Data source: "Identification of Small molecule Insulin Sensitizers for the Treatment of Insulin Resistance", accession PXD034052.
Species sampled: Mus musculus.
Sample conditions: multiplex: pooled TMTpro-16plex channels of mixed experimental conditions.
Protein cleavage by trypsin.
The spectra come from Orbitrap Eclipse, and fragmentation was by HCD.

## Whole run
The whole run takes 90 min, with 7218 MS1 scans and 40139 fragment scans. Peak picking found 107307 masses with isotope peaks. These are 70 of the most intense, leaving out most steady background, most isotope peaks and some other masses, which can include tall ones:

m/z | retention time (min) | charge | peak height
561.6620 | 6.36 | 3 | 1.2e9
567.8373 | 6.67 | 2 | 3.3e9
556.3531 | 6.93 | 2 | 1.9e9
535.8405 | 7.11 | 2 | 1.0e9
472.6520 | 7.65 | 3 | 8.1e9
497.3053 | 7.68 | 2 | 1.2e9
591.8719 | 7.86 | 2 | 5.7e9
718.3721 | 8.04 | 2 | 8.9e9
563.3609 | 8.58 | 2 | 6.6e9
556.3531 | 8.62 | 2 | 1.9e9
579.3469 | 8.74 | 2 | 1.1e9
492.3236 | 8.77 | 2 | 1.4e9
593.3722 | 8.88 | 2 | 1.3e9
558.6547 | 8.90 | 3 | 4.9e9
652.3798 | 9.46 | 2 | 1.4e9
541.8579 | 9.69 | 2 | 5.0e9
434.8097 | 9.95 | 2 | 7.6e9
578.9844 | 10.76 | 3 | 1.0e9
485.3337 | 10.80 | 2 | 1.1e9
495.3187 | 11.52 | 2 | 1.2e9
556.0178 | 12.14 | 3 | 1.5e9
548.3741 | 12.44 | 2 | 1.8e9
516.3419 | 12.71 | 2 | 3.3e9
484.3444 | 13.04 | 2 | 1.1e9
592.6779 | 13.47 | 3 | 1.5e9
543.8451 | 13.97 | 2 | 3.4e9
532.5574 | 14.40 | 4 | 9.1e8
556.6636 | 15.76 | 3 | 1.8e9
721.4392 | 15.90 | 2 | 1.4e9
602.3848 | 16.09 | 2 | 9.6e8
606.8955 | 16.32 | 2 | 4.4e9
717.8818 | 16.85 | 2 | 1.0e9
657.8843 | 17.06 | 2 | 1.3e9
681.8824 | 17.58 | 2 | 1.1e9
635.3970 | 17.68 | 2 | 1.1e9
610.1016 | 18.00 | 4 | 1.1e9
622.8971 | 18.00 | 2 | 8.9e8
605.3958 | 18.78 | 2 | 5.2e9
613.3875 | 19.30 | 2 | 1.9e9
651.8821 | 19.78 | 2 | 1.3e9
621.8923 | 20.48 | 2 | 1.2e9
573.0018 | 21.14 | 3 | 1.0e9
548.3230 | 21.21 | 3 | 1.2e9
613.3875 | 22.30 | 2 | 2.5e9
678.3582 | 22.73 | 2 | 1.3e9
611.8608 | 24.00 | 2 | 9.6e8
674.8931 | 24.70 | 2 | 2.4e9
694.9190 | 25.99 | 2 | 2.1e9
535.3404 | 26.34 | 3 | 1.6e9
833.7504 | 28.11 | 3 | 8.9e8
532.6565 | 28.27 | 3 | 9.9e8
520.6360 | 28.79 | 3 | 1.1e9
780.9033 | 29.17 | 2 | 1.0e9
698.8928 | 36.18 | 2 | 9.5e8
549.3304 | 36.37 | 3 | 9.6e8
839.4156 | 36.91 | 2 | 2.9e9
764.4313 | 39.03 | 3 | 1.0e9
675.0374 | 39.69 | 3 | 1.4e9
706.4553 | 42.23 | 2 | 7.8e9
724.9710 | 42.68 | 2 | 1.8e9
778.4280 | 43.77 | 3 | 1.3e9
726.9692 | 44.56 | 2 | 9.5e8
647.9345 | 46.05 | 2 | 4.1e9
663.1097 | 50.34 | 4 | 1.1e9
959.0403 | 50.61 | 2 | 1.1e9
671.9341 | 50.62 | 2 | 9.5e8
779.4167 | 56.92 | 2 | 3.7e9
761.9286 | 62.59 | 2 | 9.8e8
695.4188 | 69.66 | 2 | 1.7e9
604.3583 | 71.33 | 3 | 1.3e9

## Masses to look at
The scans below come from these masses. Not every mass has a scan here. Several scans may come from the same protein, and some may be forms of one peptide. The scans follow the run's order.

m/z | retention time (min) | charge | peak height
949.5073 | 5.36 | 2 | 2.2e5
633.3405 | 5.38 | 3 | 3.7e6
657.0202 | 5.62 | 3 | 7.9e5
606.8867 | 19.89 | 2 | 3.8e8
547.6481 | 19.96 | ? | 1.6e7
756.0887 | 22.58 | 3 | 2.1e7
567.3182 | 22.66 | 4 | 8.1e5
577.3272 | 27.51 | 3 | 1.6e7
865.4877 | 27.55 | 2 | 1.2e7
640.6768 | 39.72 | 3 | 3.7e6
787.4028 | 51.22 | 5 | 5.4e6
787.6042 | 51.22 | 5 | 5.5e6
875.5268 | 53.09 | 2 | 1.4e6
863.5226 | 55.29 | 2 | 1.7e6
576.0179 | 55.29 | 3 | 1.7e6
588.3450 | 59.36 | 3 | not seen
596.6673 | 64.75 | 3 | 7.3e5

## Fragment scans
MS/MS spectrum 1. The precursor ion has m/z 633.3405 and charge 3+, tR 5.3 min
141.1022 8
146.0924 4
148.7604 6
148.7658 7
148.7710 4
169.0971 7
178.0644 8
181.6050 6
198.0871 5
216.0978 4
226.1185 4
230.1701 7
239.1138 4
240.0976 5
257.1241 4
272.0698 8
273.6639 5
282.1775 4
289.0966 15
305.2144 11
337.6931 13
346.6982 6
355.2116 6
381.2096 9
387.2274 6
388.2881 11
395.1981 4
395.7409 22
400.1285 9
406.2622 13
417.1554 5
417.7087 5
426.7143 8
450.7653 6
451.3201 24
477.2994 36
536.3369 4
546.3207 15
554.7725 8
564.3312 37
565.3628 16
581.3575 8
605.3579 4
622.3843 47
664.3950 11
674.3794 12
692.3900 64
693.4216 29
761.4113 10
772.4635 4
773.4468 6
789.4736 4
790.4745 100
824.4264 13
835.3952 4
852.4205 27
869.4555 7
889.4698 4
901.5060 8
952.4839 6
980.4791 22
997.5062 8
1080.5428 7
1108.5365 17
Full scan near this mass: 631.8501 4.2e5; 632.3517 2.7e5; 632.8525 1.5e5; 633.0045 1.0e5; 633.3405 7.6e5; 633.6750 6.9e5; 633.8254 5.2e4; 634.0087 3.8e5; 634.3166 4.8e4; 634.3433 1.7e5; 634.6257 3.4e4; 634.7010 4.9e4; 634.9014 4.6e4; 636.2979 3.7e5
Matched peaks:
| m/z | ion |
|---|---|
| 451.32 | y1 +K[TMTpro] |
| 565.36 | y2 +N |
| 622.38 | y3 +G |
| 693.42 | y4 +A |
| 790.47 | y5 +P |
| 395.74 | y5(2+) |
| 406.26 | b1 +[TMTpro]-T |
| 477.30 | b2 +A |
| 564.33 | b3 +S |
| 692.39 | b4 +Q |
| 852.42 | b5 +C[Carbamidomethyl] |
| 980.48 | b6 +Q |
| 1108.54 | b7 +Q |
| 605.36 | y3-NH3 |
| 773.45 | y5-NH3 |
| 387.23 | y5-NH3(2+) |
| 901.51 | y6-NH3 |
| 546.32 | b3-H2O |
| 674.38 | b4-H2O |
| 835.40 | b5-NH3 |
| 536.34 | a3 |
| 664.40 | a4 |
| 824.43 | a5 |
| 952.48 | a6 |
| 1080.54 | a7 |
| 141.10 | PA-CO internal |
| 169.10 | PA internal |
| 198.09 | SQ-H2O internal |
| 216.10 | SQ internal |
| 226.12 | QP internal |
| 257.12 | QQ internal |
| 289.10 | QC[Carbamidomethyl] internal |
| 417.16 | QC[Carbamidomethyl]Q internal |
| 305.21 | intact tag |
Sequence: [TMTpro]-TASQC[Carbamidomethyl]QQPAGNK[TMTpro]
How sure: 0.99
Close rivals: n/a
Protein: Adenylyl cyclase-associated protein 1 (Cap1, P40124)

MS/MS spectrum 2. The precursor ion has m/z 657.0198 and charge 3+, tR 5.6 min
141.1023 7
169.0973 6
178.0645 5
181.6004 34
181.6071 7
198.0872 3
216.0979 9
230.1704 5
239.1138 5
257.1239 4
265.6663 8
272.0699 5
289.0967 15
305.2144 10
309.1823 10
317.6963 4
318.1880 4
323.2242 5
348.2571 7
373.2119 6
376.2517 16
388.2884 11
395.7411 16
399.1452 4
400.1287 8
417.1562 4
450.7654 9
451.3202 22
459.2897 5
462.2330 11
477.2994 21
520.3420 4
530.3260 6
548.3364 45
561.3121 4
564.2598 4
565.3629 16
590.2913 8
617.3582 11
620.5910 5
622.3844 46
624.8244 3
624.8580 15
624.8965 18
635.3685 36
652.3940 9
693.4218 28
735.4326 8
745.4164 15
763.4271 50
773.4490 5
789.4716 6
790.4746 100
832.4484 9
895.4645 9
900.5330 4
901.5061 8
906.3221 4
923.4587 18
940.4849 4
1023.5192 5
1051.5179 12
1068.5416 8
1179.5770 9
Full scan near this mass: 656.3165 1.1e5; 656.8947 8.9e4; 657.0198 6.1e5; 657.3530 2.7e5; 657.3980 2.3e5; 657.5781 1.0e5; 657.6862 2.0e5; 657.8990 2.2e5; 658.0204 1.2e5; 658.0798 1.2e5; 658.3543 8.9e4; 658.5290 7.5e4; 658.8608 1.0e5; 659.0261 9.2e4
Against scan 1, this peptide measures about 71.04 Da heavier. The peaks in common include scan 1's y1, y2, y3, y4, y5 and y5(2+). Shifted by that mass: that scan's b1 to 477.30 (b2 here), b2 to 548.34 (b3 here), b3 to 635.37 (b4 here), b4 to 763.43 (b5 here), b5 to 923.46 (b6 here).
Matched peaks:
| m/z | ion |
|---|---|
| 451.32 | y1 +K[TMTpro] |
| 565.36 | y2 +N |
| 622.38 | y3 +G |
| 693.42 | y4 +A |
| 790.47 | y5 +P |
| 395.74 | y5(2+) |
| 376.25 | b1 +[TMTpro]-A |
| 477.30 | b2 +T |
| 548.34 | b3 +A |
| 635.37 | b4 +S |
| 763.43 | b5 +Q |
| 923.46 | b6 +C[Carbamidomethyl] |
| 1051.52 | b7 +Q |
| 1179.58 | b8 +Q |
| 773.45 | y5-NH3 |
| 901.51 | y6-NH3 |
| 459.29 | b2-H2O |
| 530.33 | b3-H2O |
| 617.36 | b4-H2O |
| 745.42 | b5-H2O |
| 348.26 | a1 |
| 520.34 | a3 |
| 735.43 | a5 |
| 895.46 | a6 |
| 1023.52 | a7 |
| 141.10 | PA-CO internal |
| 169.10 | PA internal |
| 198.09 | SQ-H2O internal |
| 216.10 | SQ internal |
| 257.12 | QQ internal |
| 289.10 | QC[Carbamidomethyl] internal |
| 417.16 | QC[Carbamidomethyl]Q internal |
| 305.21 | intact tag |
Sequence: [TMTpro]-ATASQC[Carbamidomethyl]QQPAGNK[TMTpro]
How sure: 0.99
Close rivals: n/a
Protein: Adenylyl cyclase-associated protein 1 (Cap1, P40124)

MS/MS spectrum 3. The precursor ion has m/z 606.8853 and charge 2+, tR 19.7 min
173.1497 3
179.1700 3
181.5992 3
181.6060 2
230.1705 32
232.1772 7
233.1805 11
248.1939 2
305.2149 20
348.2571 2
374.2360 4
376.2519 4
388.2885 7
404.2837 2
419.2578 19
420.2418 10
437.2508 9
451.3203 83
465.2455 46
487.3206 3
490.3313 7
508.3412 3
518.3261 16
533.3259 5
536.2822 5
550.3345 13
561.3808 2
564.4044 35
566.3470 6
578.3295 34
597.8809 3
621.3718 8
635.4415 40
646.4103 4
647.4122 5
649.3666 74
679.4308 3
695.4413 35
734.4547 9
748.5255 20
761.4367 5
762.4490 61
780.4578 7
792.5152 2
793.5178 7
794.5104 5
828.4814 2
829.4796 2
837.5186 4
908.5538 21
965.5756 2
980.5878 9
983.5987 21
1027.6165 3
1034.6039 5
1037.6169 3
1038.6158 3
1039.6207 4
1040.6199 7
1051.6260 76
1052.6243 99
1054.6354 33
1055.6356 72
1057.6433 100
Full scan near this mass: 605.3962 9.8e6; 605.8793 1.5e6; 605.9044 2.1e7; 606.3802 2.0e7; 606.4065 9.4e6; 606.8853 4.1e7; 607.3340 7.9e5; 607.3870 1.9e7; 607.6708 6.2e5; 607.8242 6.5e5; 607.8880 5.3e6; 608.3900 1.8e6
Matched peaks: no ion series assigned
Sequence: no peptide assigned

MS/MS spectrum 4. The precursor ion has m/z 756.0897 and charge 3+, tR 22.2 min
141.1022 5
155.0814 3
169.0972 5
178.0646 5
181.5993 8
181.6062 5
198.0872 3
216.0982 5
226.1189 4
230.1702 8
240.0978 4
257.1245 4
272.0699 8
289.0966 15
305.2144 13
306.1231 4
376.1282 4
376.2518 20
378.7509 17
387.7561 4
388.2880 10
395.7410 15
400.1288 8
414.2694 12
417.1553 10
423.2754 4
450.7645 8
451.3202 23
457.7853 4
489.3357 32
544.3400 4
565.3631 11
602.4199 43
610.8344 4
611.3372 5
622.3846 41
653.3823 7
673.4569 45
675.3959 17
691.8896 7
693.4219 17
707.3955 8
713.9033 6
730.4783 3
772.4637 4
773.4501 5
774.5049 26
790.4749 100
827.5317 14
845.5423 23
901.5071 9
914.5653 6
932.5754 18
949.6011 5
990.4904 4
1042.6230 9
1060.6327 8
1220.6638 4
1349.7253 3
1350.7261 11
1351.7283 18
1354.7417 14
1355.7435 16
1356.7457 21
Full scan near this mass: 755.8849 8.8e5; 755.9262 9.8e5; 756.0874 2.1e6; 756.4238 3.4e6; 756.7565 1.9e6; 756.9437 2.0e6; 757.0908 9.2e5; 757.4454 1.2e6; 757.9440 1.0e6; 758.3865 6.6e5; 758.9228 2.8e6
Relative to scan 2, this peptide measures about 297.21 Da heavier. Recurring here: that scan's b1, y1, y2, y3, y4, y5 and y5(2+). Shifted by that mass: that scan's b2 to 774.50 (b5 here), b3 to 845.54 (b6 here), b4 to 932.58 (b7 here), b5 to 1060.63 (b8 here), b6 to 1220.66 (b9 here).
Matched peaks:
| m/z | ion |
|---|---|
| 451.32 | y1 +K[TMTpro] |
| 565.36 | y2 +N |
| 622.38 | y3 +G |
| 693.42 | y4 +A |
| 790.47 | y5 +P |
| 395.74 | y5(2+) |
| 376.25 | b1 +[TMTpro]-A |
| 489.34 | b2 +L |
| 602.42 | b3 +L |
| 673.46 | b4 +A |
| 774.50 | b5 +T |
| 845.54 | b6 +A |
| 932.58 | b7 +S |
| 1060.63 | b8 +Q |
| 1220.66 | b9 +C[Carbamidomethyl] |
| 773.45 | y5-NH3 |
| 901.51 | y6-NH3 |
| 827.53 | b6-H2O |
| 914.57 | b7-H2O |
| 1042.62 | b8-H2O |
| 141.10 | PA-CO internal |
| 169.10 | PA internal |
| 198.09 | SQ-H2O internal |
| 216.10 | SQ internal |
| 226.12 | QP internal |
| 257.12 | QQ internal |
| 289.10 | QC[Carbamidomethyl] internal |
| 376.13 | SQC[Carbamidomethyl] internal |
| 417.16 | QC[Carbamidomethyl]Q internal |
| 305.21 | intact tag |
Sequence: [TMTpro]-ALLATASQC[Carbamidomethyl]QQPAGNK[TMTpro]
How sure: 0.99
Close rivals: n/a
Protein: Adenylyl cyclase-associated protein 1 (Cap1, P40124)

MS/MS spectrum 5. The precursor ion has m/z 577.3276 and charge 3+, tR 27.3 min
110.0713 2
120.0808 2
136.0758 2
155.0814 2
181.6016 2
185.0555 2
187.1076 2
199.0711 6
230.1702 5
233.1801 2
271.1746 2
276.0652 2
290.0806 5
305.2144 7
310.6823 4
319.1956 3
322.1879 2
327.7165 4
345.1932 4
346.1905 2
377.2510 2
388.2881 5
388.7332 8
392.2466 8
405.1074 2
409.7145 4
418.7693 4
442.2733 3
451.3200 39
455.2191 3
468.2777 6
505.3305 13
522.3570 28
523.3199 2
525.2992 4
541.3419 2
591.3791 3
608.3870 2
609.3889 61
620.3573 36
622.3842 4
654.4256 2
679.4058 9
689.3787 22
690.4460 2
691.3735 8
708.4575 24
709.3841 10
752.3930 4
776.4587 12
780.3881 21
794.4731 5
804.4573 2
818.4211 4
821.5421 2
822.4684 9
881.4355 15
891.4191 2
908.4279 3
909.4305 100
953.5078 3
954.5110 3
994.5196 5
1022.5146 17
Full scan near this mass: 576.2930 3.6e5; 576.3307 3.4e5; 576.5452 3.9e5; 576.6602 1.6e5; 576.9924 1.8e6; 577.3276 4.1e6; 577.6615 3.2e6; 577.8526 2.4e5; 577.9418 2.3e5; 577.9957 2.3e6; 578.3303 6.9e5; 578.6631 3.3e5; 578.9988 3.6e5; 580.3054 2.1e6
Matched peaks:
| m/z | ion |
|---|---|
| 451.32 | y1 +K[TMTpro] |
| 522.36 | y2 +A |
| 609.39 | y3 +S |
| 708.46 | y4 +V |
| 821.54 | y5 +I |
| 392.25 | b1 +[TMTpro]-S |
| 505.33 | b2 +L |
| 620.36 | b3 +D |
| 780.39 | b4 +C[Carbamidomethyl] |
| 909.43 | b5 +E |
| 1022.51 | b6 +I |
| 591.38 | y3-H2O |
| 690.45 | y4-H2O |
| 891.42 | b5-H2O |
| 752.39 | a4 |
| 881.44 | a5 |
| 994.52 | a6 |
| 187.11 | VS internal |
| 276.07 | DC[Carbamidomethyl] internal |
| 290.08 | C[Carbamidomethyl]E internal |
| 405.11 | DC[Carbamidomethyl]E internal |
| 305.21 | intact tag |
Sequence: [TMTpro]-SLDC[Carbamidomethyl]EIVSAK[TMTpro]
How sure: 0.99
Close rivals: n/a
Protein: Adenylyl cyclase-associated protein 1 (Cap1, P40124)

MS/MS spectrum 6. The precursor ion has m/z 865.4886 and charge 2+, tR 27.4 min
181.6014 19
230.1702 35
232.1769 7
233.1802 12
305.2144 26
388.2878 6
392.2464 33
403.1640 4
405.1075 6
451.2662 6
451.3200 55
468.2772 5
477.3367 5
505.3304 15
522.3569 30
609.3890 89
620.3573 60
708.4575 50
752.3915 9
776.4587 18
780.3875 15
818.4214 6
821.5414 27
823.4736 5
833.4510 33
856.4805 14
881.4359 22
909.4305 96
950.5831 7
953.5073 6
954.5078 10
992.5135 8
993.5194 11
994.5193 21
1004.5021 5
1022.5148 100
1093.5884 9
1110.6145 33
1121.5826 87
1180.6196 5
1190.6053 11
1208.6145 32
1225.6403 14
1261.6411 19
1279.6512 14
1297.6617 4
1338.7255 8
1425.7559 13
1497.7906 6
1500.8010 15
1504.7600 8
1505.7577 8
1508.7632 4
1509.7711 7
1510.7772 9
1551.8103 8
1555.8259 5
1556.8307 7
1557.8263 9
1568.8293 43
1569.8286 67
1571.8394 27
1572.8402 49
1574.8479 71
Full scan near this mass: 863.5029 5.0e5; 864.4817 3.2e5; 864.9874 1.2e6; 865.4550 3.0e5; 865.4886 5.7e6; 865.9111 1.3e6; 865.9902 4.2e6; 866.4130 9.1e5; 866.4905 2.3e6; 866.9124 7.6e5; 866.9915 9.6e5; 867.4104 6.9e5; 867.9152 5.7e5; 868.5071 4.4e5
The same neutral mass as scan 5, in a different charge state and at about the same time. Shared peaks include scan 5's b4, b5, b6, y1, y2, y3, y4 and y5.
Matched peaks:
| m/z | ion |
|---|---|
| 451.32 | y1 +K[TMTpro] |
| 522.36 | y2 +A |
| 609.39 | y3 +S |
| 708.46 | y4 +V |
| 821.54 | y5 +I |
| 950.58 | y6 +E |
| 1110.61 | y7 +C[Carbamidomethyl] |
| 1225.64 | y8 +D |
| 1338.73 | y9 +L |
| 392.25 | b1 +[TMTpro]-S |
| 505.33 | b2 +L |
| 620.36 | b3 +D |
| 780.39 | b4 +C[Carbamidomethyl] |
| 909.43 | b5 +E |
| 1022.51 | b6 +I |
| 1121.58 | b7 +V |
| 1208.61 | b8 +S |
| 1279.65 | b9 +A |
| 1093.59 | y7-NH3 |
| 1004.50 | b6-H2O |
| 1190.61 | b8-H2O |
| 1261.64 | b9-H2O |
| 477.34 | a2 |
| 752.39 | a4 |
| 881.44 | a5 |
| 994.52 | a6 |
| 1180.62 | a8 |
| 856.48 | parent-H2O(2+) |
| 403.16 | C[Carbamidomethyl]EI internal |
| 405.11 | DC[Carbamidomethyl]E internal |
| 305.21 | intact tag |
Sequence: [TMTpro]-SLDC[Carbamidomethyl]EIVSAK[TMTpro]
How sure: 0.99
Close rivals: n/a
Protein: Adenylyl cyclase-associated protein 1 (Cap1, P40124)

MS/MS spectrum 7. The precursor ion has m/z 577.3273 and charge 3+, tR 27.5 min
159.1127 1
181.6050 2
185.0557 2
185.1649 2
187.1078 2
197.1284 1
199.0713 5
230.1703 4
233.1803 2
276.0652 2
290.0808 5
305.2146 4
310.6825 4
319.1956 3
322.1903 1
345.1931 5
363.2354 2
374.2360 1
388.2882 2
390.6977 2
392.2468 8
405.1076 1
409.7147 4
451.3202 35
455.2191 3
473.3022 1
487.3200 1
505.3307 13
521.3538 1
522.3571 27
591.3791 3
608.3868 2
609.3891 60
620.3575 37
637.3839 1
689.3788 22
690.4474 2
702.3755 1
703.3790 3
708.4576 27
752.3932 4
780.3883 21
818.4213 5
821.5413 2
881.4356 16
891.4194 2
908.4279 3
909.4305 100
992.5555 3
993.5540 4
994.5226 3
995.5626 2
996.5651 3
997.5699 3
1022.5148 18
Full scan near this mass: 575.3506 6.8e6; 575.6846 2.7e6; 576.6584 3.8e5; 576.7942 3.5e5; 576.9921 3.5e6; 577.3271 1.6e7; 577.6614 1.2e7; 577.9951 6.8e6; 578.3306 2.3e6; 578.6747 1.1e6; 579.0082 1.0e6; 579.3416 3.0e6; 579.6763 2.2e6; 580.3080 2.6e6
The same precursor as scan 5 and at about the same time. The peaks in common include that scan's b4, b5, b6, y1, y2, y3, y4 and y5.
Matched peaks:
| m/z | ion |
|---|---|
| 451.32 | y1 +K[TMTpro] |
| 522.36 | y2 +A |
| 609.39 | y3 +S |
| 708.46 | y4 +V |
| 821.54 | y5 +I |
| 392.25 | b1 +[TMTpro]-S |
| 505.33 | b2 +L |
| 620.36 | b3 +D |
| 780.39 | b4 +C[Carbamidomethyl] |
| 909.43 | b5 +E |
| 1022.51 | b6 +I |
| 591.38 | y3-H2O |
| 690.45 | y4-H2O |
| 487.32 | b2-H2O |
| 891.42 | b5-H2O |
| 752.39 | a4 |
| 881.44 | a5 |
| 994.52 | a6 |
| 159.11 | VS-CO internal |
| 187.11 | VS internal |
| 276.07 | DC[Carbamidomethyl] internal |
| 290.08 | C[Carbamidomethyl]E internal |
| 405.11 | DC[Carbamidomethyl]E internal |
| 305.21 | intact tag |
Sequence: [TMTpro]-SLDC[Carbamidomethyl]EIVSAK[TMTpro]
How sure: 0.99
Close rivals: n/a
Protein: Adenylyl cyclase-associated protein 1 (Cap1, P40124)

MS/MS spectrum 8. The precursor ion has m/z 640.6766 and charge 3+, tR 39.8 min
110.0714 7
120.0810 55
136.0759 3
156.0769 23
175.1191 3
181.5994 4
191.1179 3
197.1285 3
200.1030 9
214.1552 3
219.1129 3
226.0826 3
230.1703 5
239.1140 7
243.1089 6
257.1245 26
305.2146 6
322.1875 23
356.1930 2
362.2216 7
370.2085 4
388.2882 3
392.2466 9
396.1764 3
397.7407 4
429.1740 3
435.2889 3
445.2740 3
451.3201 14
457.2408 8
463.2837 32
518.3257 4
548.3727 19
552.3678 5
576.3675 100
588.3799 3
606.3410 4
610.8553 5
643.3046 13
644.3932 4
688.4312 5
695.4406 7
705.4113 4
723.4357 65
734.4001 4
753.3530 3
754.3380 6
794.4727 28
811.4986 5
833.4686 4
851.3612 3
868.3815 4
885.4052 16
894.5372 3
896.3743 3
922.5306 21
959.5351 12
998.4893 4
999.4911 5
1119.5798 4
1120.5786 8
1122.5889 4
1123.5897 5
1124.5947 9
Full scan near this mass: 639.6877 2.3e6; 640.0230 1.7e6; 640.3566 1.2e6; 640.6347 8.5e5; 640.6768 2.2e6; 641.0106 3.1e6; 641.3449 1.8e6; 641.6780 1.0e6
Matched peaks:
| m/z | ion |
|---|---|
| 156.08 | y1 +H |
| 257.12 | y2 +T |
| 370.21 | y3 +I |
| 457.24 | y4 +S |
| 643.30 | y6 +GE |
| 885.41 | y8 +NQ |
| 998.49 | y9 +I |
| 392.25 | b1 +[TMTpro]-S |
| 463.28 | b2 +A |
| 576.37 | b3 +L |
| 723.44 | b4 +F |
| 794.47 | b5 +A |
| 922.53 | b6 +Q |
| 239.11 | y2-H2O |
| 753.35 | y7-H2O |
| 754.34 | y7-NH3 |
| 868.38 | y8-NH3 |
| 445.27 | b2-H2O |
| 435.29 | a2 |
| 548.37 | a3 |
| 695.44 | a4 |
| 894.54 | a6 |
| 191.12 | FA-CO internal |
| 200.10 | AQ internal |
| 219.11 | FA internal |
| 243.11 | NQ internal |
| 356.19 | QIN internal |
| 429.17 | NQGE internal |
| 110.07 | imm. H |
| 120.08 | imm. F |
| 305.21 | intact tag |
| 999.49 | y9 13C |
Sequence: [TMTpro]-SALFAQINQGESITH
How sure: 0.99
Close rivals: n/a
Protein: Adenylyl cyclase-associated protein 1 (Cap1, P40124)

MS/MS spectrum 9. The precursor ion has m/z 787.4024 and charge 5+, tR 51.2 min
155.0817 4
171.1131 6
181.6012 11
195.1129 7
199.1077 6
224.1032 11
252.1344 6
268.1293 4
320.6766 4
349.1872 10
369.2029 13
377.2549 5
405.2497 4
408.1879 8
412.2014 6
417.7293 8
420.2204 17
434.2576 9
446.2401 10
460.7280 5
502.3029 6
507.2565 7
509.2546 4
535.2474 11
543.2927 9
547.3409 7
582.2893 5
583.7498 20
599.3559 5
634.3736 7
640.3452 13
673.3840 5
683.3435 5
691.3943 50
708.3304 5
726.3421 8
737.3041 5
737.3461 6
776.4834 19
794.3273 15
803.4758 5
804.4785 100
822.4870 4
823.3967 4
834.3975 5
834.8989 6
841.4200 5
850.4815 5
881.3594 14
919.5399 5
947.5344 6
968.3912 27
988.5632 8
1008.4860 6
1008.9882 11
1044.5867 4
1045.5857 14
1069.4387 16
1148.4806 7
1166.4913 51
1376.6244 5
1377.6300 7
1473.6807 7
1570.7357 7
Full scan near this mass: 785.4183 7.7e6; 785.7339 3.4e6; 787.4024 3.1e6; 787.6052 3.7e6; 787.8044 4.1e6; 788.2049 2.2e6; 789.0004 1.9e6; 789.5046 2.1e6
Matched peaks:
| m/z | ion |
|---|---|
| 420.22 | y4 |
| 535.25 | y5 +D |
| 268.13 | y5(2+) |
| 737.30 | y7 +SD |
| 794.33 | y8 +G |
| 881.36 | y9 +S |
| 968.39 | y10 +S |
| 1069.44 | y11 +T |
| 1166.49 | y12 +P |
| 583.75 | y12(2+) |
| 1376.62 | y14 +PI |
| 1473.68 | y15 +P |
| 737.35 | y15(2+) |
| 1570.74 | y16 +P |
| 834.40 | y17(2+) +P |
| 1008.49 | y21(2+) |
| 434.26 | b1 +[TMTpro]-E |
| 547.34 | b2 +L |
| 634.37 | b3 +S |
| 691.39 | b4 +G |
| 804.48 | b5 +L |
| 988.56 | b7 +PS |
| 1045.59 | b8 +G |
| 1148.48 | y12-H2O |
| 673.38 | b4-H2O |
| 776.48 | a5 |
| 155.08 | GP internal |
| 171.11 | GL internal |
| 195.11 | PP internal |
| 199.11 | PT internal |
| 252.13 | GPP internal |
| 349.19 | GPPP internal |
| 405.25 | PPPI internal |
| 446.24 | PPPPG internal |
| 502.30 | PPPPI internal |
| 543.29 | PPPPPG internal |
| 599.36 | PPPPPI internal |
| 834.90 | y17(2+) 13C |
| 1008.99 | y21(2+) 13C |
| 1377.63 | y14 13C |
Sequence: [TMTpro]-ELSGLPSGPSVGSGPPPPPPGPPPPPIPTSSGSDDSASR
How sure: 0.99
Close rivals: n/a
Protein: a variant or close relative of Adenylyl cyclase-associated protein 1 (Cap1, P40124)

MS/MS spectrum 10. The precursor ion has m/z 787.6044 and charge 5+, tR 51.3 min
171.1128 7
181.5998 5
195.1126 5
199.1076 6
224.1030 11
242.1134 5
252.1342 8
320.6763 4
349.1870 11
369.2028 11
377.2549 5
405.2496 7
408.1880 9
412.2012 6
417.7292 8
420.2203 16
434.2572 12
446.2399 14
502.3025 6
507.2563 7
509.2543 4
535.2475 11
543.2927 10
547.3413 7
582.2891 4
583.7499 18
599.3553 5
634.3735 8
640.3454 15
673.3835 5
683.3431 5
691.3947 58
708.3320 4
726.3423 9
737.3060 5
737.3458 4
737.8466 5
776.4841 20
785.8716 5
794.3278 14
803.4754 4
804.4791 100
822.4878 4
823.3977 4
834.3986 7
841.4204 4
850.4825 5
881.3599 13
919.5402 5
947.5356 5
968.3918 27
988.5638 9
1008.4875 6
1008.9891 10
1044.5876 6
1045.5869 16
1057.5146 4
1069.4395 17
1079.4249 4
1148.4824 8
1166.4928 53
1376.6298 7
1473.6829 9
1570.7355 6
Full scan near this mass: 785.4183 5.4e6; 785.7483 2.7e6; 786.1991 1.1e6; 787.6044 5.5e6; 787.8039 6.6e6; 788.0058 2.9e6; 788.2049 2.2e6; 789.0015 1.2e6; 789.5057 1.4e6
Matched peaks:
| m/z | ion |
|---|---|
| 420.22 | y4 |
| 535.25 | y5 +D |
| 737.31 | y7 +SD |
| 794.33 | y8 +G |
| 881.36 | y9 +S |
| 968.39 | y10 +S |
| 1069.44 | y11 +T |
| 1166.49 | y12 +P |
| 583.75 | y12(2+) |
| 1376.63 | y14 +PI |
| 1473.68 | y15 +P |
| 737.35 | y15(2+) |
| 1570.74 | y16 +P |
| 785.87 | y16(2+) |
| 834.40 | y17(2+) +P |
| 1008.49 | y21(2+) |
| 434.26 | b1 +[TMTpro]-E |
| 547.34 | b2 +L |
| 634.37 | b3 +S |
| 691.39 | b4 +G |
| 804.48 | b5 +L |
| 988.56 | b7 +PS |
| 1045.59 | b8 +G |
| 1148.48 | y12-H2O |
| 673.38 | b4-H2O |
| 776.48 | a5 |
| 171.11 | GL internal |
| 195.11 | PP internal |
| 199.11 | PT internal |
| 224.10 | PSG-H2O internal |
| 242.11 | PSG internal |
| 252.13 | GPP internal |
| 349.19 | GPPP internal |
| 405.25 | PPPI internal |
| 446.24 | PPPPG internal |
| 502.30 | PPPPI internal |
| 543.29 | PPPPPG internal |
| 599.36 | PPPPPI internal |
| 737.85 | y15(2+) 13C |
| 1008.99 | y21(2+) 13C |
Sequence: [TMTpro]-ELSGLPSGPSVGSGPPPPPPGPPPPPIPTSSGSDDSASR picked at isotope +1
How sure: 0.99
Close rivals: n/a
Protein: a variant or close relative of Adenylyl cyclase-associated protein 1 (Cap1, P40124)

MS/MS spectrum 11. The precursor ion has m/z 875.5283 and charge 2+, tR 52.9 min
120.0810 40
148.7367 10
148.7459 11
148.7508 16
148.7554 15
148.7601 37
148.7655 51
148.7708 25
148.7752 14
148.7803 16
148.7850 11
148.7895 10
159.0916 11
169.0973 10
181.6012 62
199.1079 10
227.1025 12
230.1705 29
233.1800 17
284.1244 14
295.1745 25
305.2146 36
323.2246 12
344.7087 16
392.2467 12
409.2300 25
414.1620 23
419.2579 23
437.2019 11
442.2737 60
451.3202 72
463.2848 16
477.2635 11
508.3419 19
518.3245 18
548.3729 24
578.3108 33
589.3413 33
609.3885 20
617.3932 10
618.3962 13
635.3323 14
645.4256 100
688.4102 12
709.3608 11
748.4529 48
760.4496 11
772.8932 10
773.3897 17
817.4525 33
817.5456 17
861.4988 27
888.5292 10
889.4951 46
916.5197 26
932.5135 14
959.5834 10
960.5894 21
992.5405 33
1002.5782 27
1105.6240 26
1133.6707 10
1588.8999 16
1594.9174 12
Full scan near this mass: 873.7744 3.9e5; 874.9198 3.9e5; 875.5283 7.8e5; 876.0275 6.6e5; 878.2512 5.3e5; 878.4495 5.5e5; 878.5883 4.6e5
Matched peaks:
| m/z | ion |
|---|---|
| 451.32 | y1 +K[TMTpro] |
| 548.37 | y2 +P |
| 645.43 | y3 +P |
| 392.25 | b1 +[TMTpro]-S |
| 463.28 | b2 +A |
| 578.31 | b3 +N[Deamidated] |
| 635.33 | b4 +G |
| 861.50 | b6 +LL |
| 992.54 | b7 +M |
| 1105.62 | b8 +L |
| 305.21 | intact tag |
Sequence: [TMTpro]-SAN[Deamidated]GLLMLPPK[TMTpro]
How sure: 0.99
Close rivals: n/a
Protein: Gephyrin (Gphn, Q8BUV3)

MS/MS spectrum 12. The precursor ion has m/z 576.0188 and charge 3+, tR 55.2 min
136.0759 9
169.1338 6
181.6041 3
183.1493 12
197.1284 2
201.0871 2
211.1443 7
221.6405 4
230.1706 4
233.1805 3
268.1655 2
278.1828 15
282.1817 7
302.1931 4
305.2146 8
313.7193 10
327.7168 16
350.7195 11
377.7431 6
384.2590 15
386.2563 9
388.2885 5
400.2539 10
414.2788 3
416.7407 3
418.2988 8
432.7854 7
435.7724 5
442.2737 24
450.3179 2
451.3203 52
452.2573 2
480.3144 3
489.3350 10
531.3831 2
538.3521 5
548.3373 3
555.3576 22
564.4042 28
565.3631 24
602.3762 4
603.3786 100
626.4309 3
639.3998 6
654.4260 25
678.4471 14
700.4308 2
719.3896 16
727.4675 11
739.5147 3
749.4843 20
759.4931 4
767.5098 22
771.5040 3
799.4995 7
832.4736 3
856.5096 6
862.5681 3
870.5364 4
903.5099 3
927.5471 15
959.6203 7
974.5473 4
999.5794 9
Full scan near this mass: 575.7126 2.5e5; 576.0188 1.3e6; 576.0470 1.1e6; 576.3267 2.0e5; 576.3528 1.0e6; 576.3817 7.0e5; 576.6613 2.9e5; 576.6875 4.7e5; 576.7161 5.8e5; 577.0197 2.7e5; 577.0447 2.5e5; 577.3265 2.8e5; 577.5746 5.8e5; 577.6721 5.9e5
Matched peaks:
| m/z | ion |
|---|---|
| 451.32 | y1 +K[TMTpro] |
| 564.40 | y2 +L |
| 727.47 | y3 +Y |
| 856.51 | y4 +E |
| 927.55 | y5 +A |
| 418.30 | b1 +[TMTpro]-L |
| 489.34 | b2 +A |
| 603.38 | b3 +N |
| 700.43 | b4 +P |
| 799.50 | b5 +V |
| 870.54 | b6 +A |
| 999.58 | b7 +E |
| 771.50 | a5 |
| 268.17 | PVA internal |
| 136.08 | imm. Y |
| 305.21 | intact tag |
Sequence: [TMTpro]-LANPVAEYLK[TMTpro]
How sure: 0.99
Close rivals: n/a
Protein: Adenylyl cyclase-associated protein 1 (Cap1, P40124)

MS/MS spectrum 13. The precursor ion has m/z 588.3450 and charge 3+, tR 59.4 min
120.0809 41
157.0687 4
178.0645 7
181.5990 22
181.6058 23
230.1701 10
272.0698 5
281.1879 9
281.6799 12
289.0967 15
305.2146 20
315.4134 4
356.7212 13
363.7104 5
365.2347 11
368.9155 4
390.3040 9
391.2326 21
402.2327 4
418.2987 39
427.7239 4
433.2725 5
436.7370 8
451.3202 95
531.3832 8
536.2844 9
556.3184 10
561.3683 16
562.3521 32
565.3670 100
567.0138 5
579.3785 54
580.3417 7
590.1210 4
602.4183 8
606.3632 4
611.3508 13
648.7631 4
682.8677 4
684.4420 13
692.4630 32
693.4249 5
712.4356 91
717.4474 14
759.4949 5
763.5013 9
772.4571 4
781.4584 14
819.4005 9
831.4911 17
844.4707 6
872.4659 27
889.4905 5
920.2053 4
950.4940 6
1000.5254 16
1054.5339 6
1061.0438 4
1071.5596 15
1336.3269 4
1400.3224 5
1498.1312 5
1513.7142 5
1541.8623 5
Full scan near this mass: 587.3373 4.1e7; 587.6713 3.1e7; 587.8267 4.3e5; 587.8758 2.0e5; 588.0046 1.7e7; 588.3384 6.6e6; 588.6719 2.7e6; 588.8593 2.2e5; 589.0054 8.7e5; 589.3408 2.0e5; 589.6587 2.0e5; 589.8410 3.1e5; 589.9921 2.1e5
Matched peaks:
| m/z | ion |
|---|---|
| 451.32 | y1 +K[TMTpro] |
| 579.38 | y2 +Q |
| 692.46 | y3 +L |
| 763.50 | y4 +A |
| 418.30 | b1 +[TMTpro]-L |
| 565.37 | b2 +F |
| 712.44 | b3 +F |
| 872.47 | b4 +C[Carbamidomethyl] |
| 1000.53 | b5 +Q |
| 1071.56 | b6 +A |
| 561.37 | y2-H2O |
| 562.35 | y2-NH3 |
| 281.68 | y2-NH3(2+) |
| 1054.53 | b6-NH3 |
| 390.30 | a1 |
| 684.44 | a3 |
| 844.47 | a4 |
| 289.10 | C[Carbamidomethyl]Q internal |
| 120.08 | imm. F |
| 305.21 | intact tag |
Sequence: [TMTpro]-LFFC[Carbamidomethyl]QALQK[TMTpro]
How sure: 0.99
Close rivals: n/a
Protein: L-fucose kinase (Fcsk, Q7TMC8)

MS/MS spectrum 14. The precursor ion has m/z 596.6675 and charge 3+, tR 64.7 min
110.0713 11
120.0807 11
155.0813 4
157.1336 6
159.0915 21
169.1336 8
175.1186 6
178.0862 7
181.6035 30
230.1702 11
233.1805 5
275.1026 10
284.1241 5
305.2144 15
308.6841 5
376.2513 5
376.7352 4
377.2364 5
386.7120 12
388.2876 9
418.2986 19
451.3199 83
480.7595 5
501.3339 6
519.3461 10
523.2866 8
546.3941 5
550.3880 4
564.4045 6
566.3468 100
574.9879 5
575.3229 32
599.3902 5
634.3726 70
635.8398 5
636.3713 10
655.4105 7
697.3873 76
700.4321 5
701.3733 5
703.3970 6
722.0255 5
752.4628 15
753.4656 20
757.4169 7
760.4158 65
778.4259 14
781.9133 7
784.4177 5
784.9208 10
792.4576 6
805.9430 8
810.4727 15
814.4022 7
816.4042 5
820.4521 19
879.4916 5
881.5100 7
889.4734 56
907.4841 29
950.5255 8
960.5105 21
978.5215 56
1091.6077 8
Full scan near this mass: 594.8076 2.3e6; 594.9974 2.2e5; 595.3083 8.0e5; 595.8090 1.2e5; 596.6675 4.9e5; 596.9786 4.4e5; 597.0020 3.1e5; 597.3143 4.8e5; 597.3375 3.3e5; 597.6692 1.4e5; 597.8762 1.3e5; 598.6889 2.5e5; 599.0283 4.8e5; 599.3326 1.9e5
Matched peaks:
| m/z | ion |
|---|---|
| 451.32 | y1 +K[TMTpro] |
| 566.35 | y2 +D |
| 697.39 | y3 +M |
| 810.47 | y4 +L |
| 881.51 | y5 +A |
| 418.30 | b1 +[TMTpro]-L |
| 519.35 | b2 +T |
| 634.37 | b3 +D |
| 820.45 | b4 +W |
| 907.48 | b5 +S |
| 978.52 | b6 +A |
| 1091.61 | b7 +L |
| 792.46 | y4-H2O |
| 950.53 | y6-H2O |
| 501.33 | b2-H2O |
| 889.47 | b5-H2O |
| 960.51 | b6-H2O |
| 879.49 | a5 |
| 159.09 | imm. W |
| 305.21 | intact tag |
Sequence: [TMTpro]-LTDWSALMDK[TMTpro]
How sure: 0.99
Close rivals: n/a
Protein: Serine/threonine-protein kinase N2 (Pkn2, Q8BWW9)

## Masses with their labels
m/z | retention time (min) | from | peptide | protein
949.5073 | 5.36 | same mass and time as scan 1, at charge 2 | [TMTpro]-TASQC[Carbamidomethyl]QQPAGNK[TMTpro] | Cap1
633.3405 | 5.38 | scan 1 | [TMTpro]-TASQC[Carbamidomethyl]QQPAGNK[TMTpro] | Cap1
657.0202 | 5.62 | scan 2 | [TMTpro]-ATASQC[Carbamidomethyl]QQPAGNK[TMTpro] | Cap1
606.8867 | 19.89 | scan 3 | unassigned | -
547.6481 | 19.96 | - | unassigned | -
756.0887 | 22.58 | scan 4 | [TMTpro]-ALLATASQC[Carbamidomethyl]QQPAGNK[TMTpro] | Cap1
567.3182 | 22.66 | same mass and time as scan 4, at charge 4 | [TMTpro]-ALLATASQC[Carbamidomethyl]QQPAGNK[TMTpro] | Cap1
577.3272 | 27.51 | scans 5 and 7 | [TMTpro]-SLDC[Carbamidomethyl]EIVSAK[TMTpro] | Cap1
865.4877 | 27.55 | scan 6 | [TMTpro]-SLDC[Carbamidomethyl]EIVSAK[TMTpro] | Cap1
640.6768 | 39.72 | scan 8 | [TMTpro]-SALFAQINQGESITH | Cap1
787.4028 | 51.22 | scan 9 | [TMTpro]-ELSGLPSGPSVGSGPPPPPPGPPPPPIPTSSGSDDSASR | a variant or close relative of Cap1
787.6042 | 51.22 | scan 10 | [TMTpro]-ELSGLPSGPSVGSGPPPPPPGPPPPPIPTSSGSDDSASR picked at isotope +1 | a variant or close relative of Cap1
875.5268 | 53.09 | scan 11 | [TMTpro]-SAN[Deamidated]GLLMLPPK[TMTpro] | Gphn
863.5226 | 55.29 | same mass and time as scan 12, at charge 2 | [TMTpro]-LANPVAEYLK[TMTpro] | Cap1
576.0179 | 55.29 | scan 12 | [TMTpro]-LANPVAEYLK[TMTpro] | Cap1
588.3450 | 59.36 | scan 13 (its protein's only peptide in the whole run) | [TMTpro]-LFFC[Carbamidomethyl]QALQK[TMTpro] | Fcsk (rests on one peptide)
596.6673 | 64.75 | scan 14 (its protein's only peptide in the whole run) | [TMTpro]-LTDWSALMDK[TMTpro] | Pkn2 (rests on one peptide)

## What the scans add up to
- Scans 1, 2, 4, 5, 6, 7, 8, 9, 10 and 12: 7 peptides of Adenylyl cyclase-associated protein 1 (Cap1, P40124) or of its close relatives.